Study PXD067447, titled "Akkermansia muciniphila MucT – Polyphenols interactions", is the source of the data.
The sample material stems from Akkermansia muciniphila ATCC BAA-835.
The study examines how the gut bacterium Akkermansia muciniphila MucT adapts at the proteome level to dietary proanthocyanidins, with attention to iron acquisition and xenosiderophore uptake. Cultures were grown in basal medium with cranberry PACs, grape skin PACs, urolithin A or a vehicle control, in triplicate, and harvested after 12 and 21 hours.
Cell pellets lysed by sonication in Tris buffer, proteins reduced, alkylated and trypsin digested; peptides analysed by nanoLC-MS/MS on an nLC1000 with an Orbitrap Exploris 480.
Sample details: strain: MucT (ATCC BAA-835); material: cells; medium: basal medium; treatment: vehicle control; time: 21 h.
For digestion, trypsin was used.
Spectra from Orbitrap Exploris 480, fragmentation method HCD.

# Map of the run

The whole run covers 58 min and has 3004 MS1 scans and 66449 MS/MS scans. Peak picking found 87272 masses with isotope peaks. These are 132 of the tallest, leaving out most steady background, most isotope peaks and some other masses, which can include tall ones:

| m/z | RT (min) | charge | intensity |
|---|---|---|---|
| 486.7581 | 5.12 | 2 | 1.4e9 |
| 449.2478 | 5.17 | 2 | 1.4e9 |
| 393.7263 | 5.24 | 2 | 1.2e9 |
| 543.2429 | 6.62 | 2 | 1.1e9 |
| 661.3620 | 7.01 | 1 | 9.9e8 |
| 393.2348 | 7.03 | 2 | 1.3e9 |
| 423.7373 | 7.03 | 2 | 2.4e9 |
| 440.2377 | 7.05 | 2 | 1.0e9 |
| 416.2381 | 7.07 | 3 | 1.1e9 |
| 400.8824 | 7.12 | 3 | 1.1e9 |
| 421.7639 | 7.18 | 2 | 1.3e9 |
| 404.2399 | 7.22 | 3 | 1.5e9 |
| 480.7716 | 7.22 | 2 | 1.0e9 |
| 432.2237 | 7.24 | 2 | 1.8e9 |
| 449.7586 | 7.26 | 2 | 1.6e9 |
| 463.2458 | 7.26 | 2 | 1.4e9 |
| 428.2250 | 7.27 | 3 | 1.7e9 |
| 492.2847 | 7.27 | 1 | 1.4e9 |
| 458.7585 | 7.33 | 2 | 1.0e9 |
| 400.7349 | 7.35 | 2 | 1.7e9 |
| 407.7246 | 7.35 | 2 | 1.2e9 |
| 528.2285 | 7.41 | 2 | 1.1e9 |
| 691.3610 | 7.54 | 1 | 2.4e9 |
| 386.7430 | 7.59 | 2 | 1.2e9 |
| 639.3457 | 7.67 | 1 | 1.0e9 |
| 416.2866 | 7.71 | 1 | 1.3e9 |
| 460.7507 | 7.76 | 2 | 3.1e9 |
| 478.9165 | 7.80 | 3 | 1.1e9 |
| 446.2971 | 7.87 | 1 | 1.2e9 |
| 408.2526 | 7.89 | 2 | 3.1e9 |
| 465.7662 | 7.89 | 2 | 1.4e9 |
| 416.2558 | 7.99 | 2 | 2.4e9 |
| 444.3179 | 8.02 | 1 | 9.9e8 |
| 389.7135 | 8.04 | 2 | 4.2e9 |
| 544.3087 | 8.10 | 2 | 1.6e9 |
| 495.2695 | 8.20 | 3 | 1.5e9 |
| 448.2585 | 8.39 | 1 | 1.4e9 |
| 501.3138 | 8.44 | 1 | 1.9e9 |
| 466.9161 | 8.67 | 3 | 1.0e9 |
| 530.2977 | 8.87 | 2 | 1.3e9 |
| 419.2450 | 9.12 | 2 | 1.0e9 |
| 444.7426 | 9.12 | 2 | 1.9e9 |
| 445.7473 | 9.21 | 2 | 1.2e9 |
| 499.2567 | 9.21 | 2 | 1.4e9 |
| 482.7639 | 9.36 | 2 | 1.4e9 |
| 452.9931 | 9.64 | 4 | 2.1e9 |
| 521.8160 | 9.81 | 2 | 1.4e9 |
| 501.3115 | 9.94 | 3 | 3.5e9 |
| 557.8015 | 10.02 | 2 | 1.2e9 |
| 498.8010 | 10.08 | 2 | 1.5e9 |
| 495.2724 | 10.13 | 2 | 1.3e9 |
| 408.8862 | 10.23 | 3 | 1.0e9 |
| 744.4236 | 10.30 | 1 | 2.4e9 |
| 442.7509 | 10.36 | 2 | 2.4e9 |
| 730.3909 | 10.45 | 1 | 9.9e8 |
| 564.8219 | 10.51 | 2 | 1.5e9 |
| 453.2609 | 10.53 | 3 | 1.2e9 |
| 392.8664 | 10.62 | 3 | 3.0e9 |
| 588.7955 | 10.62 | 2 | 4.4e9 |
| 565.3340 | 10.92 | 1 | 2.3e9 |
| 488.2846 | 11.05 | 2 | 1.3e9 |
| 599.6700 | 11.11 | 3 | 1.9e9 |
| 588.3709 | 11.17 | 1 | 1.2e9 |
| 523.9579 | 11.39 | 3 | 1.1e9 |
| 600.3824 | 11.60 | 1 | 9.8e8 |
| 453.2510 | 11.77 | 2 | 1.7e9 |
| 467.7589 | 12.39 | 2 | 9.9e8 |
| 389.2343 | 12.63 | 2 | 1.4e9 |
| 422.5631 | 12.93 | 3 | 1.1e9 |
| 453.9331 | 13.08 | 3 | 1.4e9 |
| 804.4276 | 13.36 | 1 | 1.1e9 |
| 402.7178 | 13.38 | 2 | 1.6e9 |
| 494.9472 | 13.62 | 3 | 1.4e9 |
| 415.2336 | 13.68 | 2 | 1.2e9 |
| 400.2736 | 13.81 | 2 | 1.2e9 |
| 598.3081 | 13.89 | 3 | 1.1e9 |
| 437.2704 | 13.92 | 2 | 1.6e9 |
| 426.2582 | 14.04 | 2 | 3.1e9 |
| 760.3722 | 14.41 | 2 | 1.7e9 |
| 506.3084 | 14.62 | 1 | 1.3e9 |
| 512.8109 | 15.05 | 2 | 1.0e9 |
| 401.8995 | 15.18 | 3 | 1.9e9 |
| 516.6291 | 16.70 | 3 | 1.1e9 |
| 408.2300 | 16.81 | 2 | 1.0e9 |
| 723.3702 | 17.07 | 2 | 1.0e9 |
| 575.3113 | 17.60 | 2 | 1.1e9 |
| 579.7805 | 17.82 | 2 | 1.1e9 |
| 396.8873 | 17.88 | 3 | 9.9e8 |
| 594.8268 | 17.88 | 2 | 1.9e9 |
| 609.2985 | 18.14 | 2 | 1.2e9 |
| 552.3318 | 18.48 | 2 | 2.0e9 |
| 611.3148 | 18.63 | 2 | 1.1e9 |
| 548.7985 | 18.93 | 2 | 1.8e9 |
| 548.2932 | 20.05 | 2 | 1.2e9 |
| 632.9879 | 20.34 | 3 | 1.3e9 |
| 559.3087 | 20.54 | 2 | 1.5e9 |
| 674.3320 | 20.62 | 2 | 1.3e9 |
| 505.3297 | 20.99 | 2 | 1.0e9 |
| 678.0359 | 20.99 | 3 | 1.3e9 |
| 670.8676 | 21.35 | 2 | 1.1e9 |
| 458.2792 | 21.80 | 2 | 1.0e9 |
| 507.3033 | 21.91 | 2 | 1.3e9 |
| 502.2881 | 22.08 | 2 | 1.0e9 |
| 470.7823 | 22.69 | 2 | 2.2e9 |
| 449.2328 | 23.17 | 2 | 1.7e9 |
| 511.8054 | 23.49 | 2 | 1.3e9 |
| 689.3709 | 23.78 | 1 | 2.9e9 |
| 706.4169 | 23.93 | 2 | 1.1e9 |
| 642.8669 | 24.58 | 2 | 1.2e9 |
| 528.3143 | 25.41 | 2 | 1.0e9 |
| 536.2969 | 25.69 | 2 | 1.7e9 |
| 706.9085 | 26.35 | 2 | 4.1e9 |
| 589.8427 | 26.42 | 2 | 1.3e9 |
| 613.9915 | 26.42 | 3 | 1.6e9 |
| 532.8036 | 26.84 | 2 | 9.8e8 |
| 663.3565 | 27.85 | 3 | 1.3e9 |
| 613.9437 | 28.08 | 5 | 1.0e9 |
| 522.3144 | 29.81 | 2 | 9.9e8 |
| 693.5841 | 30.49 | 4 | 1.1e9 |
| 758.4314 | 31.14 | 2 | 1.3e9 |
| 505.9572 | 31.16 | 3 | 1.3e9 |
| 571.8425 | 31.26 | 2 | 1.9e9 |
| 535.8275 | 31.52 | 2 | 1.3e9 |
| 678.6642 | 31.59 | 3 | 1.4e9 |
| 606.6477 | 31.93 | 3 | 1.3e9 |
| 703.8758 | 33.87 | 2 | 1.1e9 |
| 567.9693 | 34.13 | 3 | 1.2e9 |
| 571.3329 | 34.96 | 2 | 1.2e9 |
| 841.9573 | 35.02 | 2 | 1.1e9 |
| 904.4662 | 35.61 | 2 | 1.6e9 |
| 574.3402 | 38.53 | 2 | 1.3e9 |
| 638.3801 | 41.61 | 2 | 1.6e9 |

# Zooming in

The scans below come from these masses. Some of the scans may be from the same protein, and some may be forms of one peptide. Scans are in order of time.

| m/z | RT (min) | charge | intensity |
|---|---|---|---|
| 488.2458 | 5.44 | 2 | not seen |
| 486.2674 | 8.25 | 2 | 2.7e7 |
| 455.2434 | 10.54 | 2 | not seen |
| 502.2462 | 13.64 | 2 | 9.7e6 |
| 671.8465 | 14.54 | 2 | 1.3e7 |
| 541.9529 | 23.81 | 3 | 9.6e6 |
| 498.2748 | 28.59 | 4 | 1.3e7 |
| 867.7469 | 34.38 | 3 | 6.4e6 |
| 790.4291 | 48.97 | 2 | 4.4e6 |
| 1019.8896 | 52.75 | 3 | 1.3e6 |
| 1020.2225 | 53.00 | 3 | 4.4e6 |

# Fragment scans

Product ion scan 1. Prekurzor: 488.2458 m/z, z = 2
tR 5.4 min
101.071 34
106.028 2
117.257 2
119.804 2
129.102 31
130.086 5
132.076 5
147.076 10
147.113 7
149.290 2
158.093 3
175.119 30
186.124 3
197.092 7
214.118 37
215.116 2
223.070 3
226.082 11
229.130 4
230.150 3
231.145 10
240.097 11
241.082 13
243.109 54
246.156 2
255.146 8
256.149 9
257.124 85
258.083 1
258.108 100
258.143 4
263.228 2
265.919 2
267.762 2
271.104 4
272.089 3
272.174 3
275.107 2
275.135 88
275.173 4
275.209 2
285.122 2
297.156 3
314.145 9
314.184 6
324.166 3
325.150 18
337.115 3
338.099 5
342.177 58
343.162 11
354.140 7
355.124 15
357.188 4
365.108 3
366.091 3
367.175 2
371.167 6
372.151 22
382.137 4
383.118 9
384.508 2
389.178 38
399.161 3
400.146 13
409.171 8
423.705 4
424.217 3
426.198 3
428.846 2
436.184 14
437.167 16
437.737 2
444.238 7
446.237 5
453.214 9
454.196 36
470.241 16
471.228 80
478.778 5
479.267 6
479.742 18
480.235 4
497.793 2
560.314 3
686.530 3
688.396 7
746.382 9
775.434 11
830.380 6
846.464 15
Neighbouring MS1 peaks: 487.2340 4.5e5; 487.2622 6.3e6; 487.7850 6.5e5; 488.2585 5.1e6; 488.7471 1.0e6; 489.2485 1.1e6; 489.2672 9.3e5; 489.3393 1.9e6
Assignments: no assignments
Likeliest peptide: unknown

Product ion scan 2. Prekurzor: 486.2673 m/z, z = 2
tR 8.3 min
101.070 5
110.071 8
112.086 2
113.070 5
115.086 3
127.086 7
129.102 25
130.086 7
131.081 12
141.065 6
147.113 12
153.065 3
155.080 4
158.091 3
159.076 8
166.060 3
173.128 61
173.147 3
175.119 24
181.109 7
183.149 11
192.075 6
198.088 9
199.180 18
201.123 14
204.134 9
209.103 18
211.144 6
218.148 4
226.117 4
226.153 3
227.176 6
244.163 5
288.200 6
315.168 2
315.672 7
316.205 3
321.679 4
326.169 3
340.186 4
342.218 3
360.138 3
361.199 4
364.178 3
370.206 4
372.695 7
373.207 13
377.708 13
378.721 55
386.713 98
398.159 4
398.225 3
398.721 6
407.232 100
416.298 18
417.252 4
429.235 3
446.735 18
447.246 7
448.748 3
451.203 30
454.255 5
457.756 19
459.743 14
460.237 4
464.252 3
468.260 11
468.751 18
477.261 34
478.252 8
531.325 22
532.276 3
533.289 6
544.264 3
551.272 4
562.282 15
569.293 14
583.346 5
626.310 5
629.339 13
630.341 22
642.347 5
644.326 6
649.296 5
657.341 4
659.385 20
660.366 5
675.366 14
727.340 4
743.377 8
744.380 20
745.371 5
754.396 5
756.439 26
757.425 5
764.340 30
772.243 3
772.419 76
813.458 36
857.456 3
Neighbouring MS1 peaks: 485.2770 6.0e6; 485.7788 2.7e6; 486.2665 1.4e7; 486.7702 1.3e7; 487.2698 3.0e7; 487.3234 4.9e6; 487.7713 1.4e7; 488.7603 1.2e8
Assignments: 175.12 is y1; 288.20 is y2; 416.30 is y3; 531.33 is y4; 659.39 is y5; 756.44 is y6; 378.72 is y6++; 813.46 is y7; 407.23 is y7++; 457.76 is y8++; 159.08 is b2; 158.09 is y1-NH3; 321.68 is y5-NH3++; 370.21 is y6-NH3++; 398.23 is y7-H2O++; 398.72 is y7-NH3++; 448.75 is y8-H2O++; 141.07 is b2-H2O; 198.09 is b3-H2O; 131.08 is a2; 477.26 is p-H2O++; 101.07 is Imm-Q; 112.09 is Imm-R-NH3
Likeliest peptide: GTGPQDKLR 99%

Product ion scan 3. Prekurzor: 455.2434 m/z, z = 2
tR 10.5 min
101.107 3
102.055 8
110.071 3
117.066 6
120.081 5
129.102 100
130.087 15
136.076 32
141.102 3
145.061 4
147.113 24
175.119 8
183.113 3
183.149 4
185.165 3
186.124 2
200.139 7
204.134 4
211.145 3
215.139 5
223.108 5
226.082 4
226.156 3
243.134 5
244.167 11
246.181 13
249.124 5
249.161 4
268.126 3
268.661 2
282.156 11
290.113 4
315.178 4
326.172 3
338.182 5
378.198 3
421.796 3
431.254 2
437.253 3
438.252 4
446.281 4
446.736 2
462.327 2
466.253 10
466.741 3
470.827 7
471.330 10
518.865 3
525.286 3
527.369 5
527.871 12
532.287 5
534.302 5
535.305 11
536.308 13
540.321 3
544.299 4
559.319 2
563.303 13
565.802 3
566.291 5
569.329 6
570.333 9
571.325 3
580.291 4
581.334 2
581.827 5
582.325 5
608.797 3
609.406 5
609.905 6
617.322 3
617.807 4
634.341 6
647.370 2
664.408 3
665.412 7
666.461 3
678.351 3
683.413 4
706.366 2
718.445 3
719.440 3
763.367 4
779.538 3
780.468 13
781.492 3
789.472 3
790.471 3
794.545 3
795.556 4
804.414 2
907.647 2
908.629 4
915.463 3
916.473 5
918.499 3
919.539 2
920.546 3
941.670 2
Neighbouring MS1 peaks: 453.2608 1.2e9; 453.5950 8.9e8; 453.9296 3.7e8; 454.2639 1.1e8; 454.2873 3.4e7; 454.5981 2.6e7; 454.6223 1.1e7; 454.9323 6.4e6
Assignments: no assignments
Likeliest peptide: unidentified

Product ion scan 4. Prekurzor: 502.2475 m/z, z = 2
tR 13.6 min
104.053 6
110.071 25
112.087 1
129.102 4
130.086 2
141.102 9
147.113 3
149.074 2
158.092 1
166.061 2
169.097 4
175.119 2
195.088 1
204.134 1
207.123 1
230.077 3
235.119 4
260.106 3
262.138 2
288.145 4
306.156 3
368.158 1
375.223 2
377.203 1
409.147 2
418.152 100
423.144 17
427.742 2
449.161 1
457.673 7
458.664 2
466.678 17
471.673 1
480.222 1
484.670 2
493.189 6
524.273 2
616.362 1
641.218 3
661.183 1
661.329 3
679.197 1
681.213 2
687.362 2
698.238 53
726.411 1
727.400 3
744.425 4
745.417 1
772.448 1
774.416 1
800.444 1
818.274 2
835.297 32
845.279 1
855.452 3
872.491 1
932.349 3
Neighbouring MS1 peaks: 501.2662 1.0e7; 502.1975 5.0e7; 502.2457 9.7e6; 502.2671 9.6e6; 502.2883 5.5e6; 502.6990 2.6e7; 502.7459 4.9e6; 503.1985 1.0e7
Assignments: 147.11 is y1; 377.20 is y3; 524.27 is y4; 661.33 is y5; 774.42 is y6; 230.08 is b2; 480.22 is b4; 129.10 is y1-H2O; 130.09 is y1-NH3; 110.07 is Imm-H
Likeliest peptide: DNLHFTEK 90%

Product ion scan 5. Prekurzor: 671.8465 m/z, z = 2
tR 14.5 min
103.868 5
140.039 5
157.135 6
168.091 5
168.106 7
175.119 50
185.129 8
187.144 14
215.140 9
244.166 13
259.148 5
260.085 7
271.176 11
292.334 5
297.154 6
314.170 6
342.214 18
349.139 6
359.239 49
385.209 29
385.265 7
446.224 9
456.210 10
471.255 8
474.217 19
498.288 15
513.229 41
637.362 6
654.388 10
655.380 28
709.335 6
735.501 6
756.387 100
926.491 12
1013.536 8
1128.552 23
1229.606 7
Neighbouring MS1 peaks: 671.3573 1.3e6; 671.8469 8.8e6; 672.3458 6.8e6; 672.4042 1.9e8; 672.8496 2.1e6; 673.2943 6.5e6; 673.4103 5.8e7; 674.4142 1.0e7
Assignments: 244.17 is y2; 756.39 is y7; 926.49 is y9; 1013.54 is y10; 1128.55 is y11; 1229.61 is y12; 215.14 is b2; 474.22 is b5; 456.21 is b5-H2O; 187.14 is a2; 446.22 is a5; 297.15 is internal PAQ; 513.23 is internal PAQTD
Likeliest peptide: ITDSGIPAQTDPK 99%

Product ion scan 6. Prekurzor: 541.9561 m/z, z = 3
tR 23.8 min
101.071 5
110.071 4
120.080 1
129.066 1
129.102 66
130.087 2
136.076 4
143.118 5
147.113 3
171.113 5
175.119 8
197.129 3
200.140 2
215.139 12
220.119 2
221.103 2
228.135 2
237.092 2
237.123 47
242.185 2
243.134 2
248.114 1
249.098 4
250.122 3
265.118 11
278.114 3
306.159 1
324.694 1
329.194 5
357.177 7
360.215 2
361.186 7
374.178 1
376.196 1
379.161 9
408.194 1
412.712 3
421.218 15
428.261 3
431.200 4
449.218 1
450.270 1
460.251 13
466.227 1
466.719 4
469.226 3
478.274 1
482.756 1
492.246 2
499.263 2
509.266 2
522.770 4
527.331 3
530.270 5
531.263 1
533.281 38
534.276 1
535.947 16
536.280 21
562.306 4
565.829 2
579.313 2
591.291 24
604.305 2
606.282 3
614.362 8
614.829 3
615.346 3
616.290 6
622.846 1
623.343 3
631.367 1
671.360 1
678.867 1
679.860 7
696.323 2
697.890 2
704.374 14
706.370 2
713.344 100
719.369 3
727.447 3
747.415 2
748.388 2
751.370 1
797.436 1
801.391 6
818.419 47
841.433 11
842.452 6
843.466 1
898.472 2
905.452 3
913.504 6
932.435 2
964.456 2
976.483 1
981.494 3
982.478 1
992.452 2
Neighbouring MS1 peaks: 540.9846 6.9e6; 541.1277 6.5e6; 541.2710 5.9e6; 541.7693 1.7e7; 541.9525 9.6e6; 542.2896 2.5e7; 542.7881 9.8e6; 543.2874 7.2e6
Assignments: 147.11 is y1; 250.12 is y2; 449.22 is y4; 562.31 is y5; 622.85 is y11++; 679.86 is y12++; 748.39 is y13++; 499.26 is y13+++; 129.10 is y1-H2O; 130.09 is y1-NH3; 671.36 is y12-NH3++; 248.11 is b2-H2O; 249.10 is b2-NH3; 374.18 is b6-NH3++; 431.20 is b7-NH3++; 932.44 is b8-NH3; 466.23 is b8-H2O++; 466.72 is b8-NH3++; 522.77 is b9-H2O++; 579.31 is b10-H2O++; 614.83 is b11-H2O++; 678.87 is b12-H2O++; 101.07 is a1; 535.95 is p-H2O+++; 536.28 is p-NH3+++; 110.07 is Imm-H
Likeliest peptide: QHNDRINAILAQCK 90%

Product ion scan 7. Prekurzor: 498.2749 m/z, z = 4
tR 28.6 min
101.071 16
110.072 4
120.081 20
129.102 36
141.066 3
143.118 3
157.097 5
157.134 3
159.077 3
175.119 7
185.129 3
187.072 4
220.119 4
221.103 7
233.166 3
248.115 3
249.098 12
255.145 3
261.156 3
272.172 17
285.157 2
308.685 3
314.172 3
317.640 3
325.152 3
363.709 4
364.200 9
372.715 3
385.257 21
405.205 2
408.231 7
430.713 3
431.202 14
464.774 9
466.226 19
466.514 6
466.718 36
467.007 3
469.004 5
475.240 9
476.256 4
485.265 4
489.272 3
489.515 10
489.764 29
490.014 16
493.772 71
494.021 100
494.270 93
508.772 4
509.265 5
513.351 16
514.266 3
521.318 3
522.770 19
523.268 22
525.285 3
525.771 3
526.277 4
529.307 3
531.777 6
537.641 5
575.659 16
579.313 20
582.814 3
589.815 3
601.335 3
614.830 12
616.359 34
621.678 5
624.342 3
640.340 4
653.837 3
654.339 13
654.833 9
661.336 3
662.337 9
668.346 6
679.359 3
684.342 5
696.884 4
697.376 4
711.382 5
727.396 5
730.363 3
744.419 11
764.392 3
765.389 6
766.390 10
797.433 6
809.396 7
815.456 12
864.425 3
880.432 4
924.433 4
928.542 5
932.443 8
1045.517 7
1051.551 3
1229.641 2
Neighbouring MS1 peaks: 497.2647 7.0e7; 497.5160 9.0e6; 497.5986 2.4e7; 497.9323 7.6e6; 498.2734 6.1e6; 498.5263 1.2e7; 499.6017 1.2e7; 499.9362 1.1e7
Compared with scan 6, the neutral mass is about 366.22 Da heavier. Moved by the same mass: scan 6's y2 to 616.36 (y5 here), y4 to 815.46 (y7 here), y5 to 928.54 (y8 here).
Assignments: 175.12 is y1; 272.17 is y2; 385.26 is y3; 513.35 is y4; 616.36 is y5; 308.69 is y5++; 744.42 is y6; 372.72 is y6++; 815.46 is y7; 408.23 is y7++; 928.54 is y8; 464.77 is y8++; 521.32 is y9++; 537.64 is y14+++; 575.66 is y15+++; 475.24 is b8++; 531.78 is b9++; 255.15 is y2-NH3; 727.40 is y6-NH3; 364.20 is y6-NH3++; 248.12 is b2-H2O; 249.10 is b2-NH3; 317.64 is b5-NH3++; 430.71 is b7-H2O++; 431.20 is b7-NH3++; 932.44 is b8-NH3; 466.23 is b8-H2O++; 466.72 is b8-NH3++; 1045.52 is b9-NH3; 522.77 is b9-H2O++; 523.27 is b9-NH3++; 579.31 is b10-H2O++; 1229.64 is b11-NH3; 614.83 is b11-H2O++; 679.36 is b12-NH3++; 730.36 is b13-H2O++; 101.07 is a1; 493.77 is p-H2O++++; 494.02 is p-NH3++++; 157.13 is internal AI-CO; 185.13 is internal AI; 110.07 is Imm-H; 494.27 is p-NH3++++ iso1
Likeliest peptide: QHNDRINAILAQCKLPR 99%

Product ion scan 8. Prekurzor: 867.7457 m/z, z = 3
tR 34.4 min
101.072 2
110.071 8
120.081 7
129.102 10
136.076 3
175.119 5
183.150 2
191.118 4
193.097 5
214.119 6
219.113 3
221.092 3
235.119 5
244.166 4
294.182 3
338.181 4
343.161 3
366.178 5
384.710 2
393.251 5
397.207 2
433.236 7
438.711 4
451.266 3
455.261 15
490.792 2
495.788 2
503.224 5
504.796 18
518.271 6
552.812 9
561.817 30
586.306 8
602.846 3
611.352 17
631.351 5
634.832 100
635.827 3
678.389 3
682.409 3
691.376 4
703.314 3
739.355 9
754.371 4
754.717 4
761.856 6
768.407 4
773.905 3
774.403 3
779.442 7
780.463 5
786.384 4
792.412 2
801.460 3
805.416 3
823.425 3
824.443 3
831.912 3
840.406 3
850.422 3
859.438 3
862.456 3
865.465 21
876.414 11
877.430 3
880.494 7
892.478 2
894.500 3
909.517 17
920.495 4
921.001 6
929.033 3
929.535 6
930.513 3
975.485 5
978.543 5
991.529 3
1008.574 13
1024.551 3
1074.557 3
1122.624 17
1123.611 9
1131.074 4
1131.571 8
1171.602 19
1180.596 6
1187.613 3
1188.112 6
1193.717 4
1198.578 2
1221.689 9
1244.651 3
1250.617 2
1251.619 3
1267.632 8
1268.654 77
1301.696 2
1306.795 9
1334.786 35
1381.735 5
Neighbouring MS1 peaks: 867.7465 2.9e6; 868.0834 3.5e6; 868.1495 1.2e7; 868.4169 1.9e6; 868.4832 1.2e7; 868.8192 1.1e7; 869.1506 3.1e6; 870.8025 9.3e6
Assignments: 175.12 is y1; 338.18 is y2; 451.27 is y3; 678.39 is y5; 779.44 is y6; 880.49 is y7; 1180.60 is y10; 1267.63 is y11; 219.11 is b2; 703.31 is b6; 991.53 is y8-NH3; 1250.62 is y11-NH3; 343.16 is b6-H2O++; 191.12 is a2; 101.07 is Imm-Q; 110.07 is Imm-H; 120.08 is Imm-F; 136.08 is Imm-Y; 1251.62 is y11-NH3 iso1
Likeliest peptide: AFSPYHPCNFGISGDQTTNLIYR 90%
Probable second peptide in the scan: QLRPLTAEVNVLPPVVHGSAMFAR (3+, m/z 868.15): 739.36 is y7; 876.41 is y8; 909.52 is b8; 975.49 is y9; 1074.56 is y10; 1122.62 is b10; 1171.60 is y11; 1221.69 is b11; 1268.65 is y12; 1334.79 is b12; 1381.74 is y13

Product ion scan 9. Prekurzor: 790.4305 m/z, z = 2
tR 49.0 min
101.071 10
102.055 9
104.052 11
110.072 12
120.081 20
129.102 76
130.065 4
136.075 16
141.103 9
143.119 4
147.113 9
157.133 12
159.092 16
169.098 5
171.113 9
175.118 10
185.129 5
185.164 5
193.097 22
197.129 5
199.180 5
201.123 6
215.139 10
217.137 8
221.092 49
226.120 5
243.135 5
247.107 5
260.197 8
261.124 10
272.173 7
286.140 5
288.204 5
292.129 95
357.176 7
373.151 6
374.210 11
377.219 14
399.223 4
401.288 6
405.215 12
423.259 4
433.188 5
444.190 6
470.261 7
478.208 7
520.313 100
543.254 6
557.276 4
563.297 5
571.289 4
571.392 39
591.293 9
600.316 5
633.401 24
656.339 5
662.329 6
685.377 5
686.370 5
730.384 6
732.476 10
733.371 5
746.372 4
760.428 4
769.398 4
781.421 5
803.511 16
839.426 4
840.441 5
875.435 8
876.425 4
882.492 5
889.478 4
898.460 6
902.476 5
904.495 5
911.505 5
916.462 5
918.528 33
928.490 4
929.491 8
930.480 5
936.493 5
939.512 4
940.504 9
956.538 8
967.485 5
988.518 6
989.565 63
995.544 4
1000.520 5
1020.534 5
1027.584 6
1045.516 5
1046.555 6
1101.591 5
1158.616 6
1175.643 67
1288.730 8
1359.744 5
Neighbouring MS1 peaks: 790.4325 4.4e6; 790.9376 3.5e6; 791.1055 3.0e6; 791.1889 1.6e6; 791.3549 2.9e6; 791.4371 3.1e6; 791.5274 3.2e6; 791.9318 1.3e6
Assignments: 147.11 is y1; 260.20 is y2; 423.26 is y3; 520.31 is y4; 633.40 is y5; 803.51 is y7; 918.53 is y8; 989.57 is y9; 1175.64 is y10; 1288.73 is y11; 221.09 is b2; 292.13 is b3; 405.22 is b4; 591.29 is b5; 662.33 is b6; 129.10 is y1-H2O; 1158.62 is y10-NH3; 193.10 is a2; 377.22 is a4; 563.30 is a5; 781.42 is p-H2O++; 143.12 is internal AV-CO; 157.13 is internal AI-CO; 171.11 is internal AV; 185.13 is internal AI; 261.12 is internal PY; 286.14 is internal DAV; 357.18 is internal ADAV; 373.15 is internal WAD; 374.21 is internal LPY; 399.22 is internal DAVL; 444.19 is internal WADA; 136.08 is Imm-Y; 159.09 is Imm-W
Likeliest peptide: GYAIWADAVLPYIK 99%

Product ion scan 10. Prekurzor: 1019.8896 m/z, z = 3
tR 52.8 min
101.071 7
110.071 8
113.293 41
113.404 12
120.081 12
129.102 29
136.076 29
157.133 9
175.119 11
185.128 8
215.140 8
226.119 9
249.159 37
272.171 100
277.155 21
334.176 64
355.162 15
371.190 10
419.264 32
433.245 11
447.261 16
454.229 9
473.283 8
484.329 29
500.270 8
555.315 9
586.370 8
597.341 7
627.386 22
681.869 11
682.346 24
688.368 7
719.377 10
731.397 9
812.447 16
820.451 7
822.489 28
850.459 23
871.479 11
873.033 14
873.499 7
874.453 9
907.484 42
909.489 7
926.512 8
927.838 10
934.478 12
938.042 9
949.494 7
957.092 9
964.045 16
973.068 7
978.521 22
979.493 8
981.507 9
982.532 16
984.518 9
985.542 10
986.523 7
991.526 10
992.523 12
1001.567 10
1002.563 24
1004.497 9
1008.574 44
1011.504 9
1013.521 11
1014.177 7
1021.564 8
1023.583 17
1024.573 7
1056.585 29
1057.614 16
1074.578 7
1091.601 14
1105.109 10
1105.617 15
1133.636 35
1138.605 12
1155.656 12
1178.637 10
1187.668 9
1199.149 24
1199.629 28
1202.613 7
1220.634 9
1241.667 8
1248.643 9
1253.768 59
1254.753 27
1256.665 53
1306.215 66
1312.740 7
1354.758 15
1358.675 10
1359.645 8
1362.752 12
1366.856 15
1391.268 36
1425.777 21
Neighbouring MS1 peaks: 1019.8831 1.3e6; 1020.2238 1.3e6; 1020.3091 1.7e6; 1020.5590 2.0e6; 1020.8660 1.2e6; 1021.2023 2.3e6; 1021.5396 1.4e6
Assignments: 175.12 is y1; 473.28 is y5; 586.37 is y6; 1253.77 is y12; 627.39 is y12++; 1366.86 is y13; 873.03 is y16++; 973.07 is y18++; 1023.58 is y19++; 1105.11 is y20++; 1133.64 is y21++; 1199.15 is y22++; 1256.67 is y23++; 1306.22 is y24++; 1362.75 is y25++; 1391.27 is y26++; 927.84 is y26+++; 277.16 is b2; 334.18 is b3; 447.26 is b4; 964.05 is y18-H2O++; 249.16 is a2; 419.26 is a4; 433.25 is internal YGIV; 101.07 is Imm-Q; 110.07 is Imm-H; 136.08 is Imm-Y; 1105.62 is y20++ iso1
Likeliest peptide: LYGIVDMGYTAEHQLLPVTEKLLAGGLR 99%
Probable second peptide in the scan: ALADLAKEPVPQEVIDLYGGAPLSFGIDYVIPKPIDPR (4+, m/z 1020.06): 185.13 is b2; 272.17 is y2; 555.32 is b6; 597.34 is y5; 822.49 is y7; 1008.57 is b10

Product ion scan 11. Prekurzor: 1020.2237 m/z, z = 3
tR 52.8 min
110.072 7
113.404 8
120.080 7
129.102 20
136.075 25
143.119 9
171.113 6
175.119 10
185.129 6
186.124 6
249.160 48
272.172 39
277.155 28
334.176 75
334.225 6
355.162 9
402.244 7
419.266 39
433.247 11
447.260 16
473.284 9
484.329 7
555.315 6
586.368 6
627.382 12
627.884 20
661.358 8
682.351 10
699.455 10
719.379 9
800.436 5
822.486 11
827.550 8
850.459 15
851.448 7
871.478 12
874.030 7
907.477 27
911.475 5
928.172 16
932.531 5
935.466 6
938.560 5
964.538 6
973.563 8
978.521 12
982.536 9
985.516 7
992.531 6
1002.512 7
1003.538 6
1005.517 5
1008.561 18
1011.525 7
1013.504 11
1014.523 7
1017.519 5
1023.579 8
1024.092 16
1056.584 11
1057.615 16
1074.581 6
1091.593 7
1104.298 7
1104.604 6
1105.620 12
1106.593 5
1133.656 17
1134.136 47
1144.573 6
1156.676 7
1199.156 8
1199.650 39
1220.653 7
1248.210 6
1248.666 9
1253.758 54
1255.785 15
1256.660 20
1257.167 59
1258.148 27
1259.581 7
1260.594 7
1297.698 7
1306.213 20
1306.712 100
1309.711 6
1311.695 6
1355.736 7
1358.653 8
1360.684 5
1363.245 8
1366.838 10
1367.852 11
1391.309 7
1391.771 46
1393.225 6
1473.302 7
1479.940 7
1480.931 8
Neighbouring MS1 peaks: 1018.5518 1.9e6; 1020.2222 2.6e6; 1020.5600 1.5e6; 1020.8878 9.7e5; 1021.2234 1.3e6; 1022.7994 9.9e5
Relative to scan 10, this peptide measures about 1.00 Da heavier. Recurring here: that scan's b3, b4, y1, y5, y6, y12, y12++ and y13. Moved by the same mass, divided by the ion's charge: scan 10's y18++ to 973.56, y19++ to 1024.09, y20++ to 1105.62, y21++ to 1134.14, y22++ to 1199.65.
Assignments: 175.12 is y1; 402.24 is y4; 473.28 is y5; 586.37 is y6; 699.46 is y7; 827.55 is y8; 1057.62 is y10; 1253.76 is y12; 627.38 is y12++; 1366.84 is y13; 1479.94 is y14; 973.56 is y18++; 1024.09 is y19++; 1105.62 is y20++; 1134.14 is y21++; 1199.65 is y22++; 1257.17 is y23++; 1306.71 is y24++; 1363.25 is y25++; 1391.77 is y26++; 928.17 is y26+++; 1473.30 is y27++; 277.16 is b2; 334.18 is b3; 447.26 is b4; 661.36 is b6; 938.56 is y9-H2O; 964.54 is y18-H2O++; 1248.67 is y23-NH3++; 1297.70 is y24-H2O++; 249.16 is a2; 419.27 is a4; 1014.52 is p-NH3+++; 143.12 is internal GI-CO; 171.11 is internal GI; 185.13 is internal LA; 433.25 is internal YGIV; 555.32 is internal PVTEK; 110.07 is Imm-H; 136.08 is Imm-Y; 1367.85 is y13 iso1; 1480.93 is y14 iso1
Likeliest peptide: LYGIVDMGYTAEHQ(+0.98)LLPVTEKLLAGGLR 85%

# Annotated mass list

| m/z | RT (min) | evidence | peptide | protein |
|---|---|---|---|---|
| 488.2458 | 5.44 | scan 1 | not assigned | - |
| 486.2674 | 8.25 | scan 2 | GTGPQDKLR | Lipolytic protein G-D-S-L family (B2UL80) |
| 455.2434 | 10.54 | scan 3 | not assigned | - |
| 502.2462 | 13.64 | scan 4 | DNLHFTEK | Lipolytic protein G-D-S-L family (B2UL80) |
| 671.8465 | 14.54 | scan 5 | ITDSGIPAQTDPK | Lipolytic protein G-D-S-L family (B2UL80) |
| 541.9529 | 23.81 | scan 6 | QHNDRINAILAQCK | Lipolytic protein G-D-S-L family (B2UL80) |
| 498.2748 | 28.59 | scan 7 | QHNDRINAILAQCKLPR | Lipolytic protein G-D-S-L family (B2UL80) |
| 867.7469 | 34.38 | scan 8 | AFSPYHPCNFGISGDQTTNLIYR | Lipolytic protein G-D-S-L family (B2UL80) |
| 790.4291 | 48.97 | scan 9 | GYAIWADAVLPYIK | Lipolytic protein G-D-S-L family (B2UL80) |
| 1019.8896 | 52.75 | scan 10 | LYGIVDMGYTAEHQLLPVTEKLLAGGLR | thiE |
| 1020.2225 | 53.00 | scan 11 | LYGIVDMGYTAEHQ(+0.98)LLPVTEKLLAGGLR | thiE |

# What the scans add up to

- Scans 2, 4, 5, 6, 7, 8 and 9: 7 peptides of Lipolytic protein G-D-S-L family (Amuc_0022, B2UL80). These scans cover residues 75-110, 162-187 and 211-232 of its 236 residues.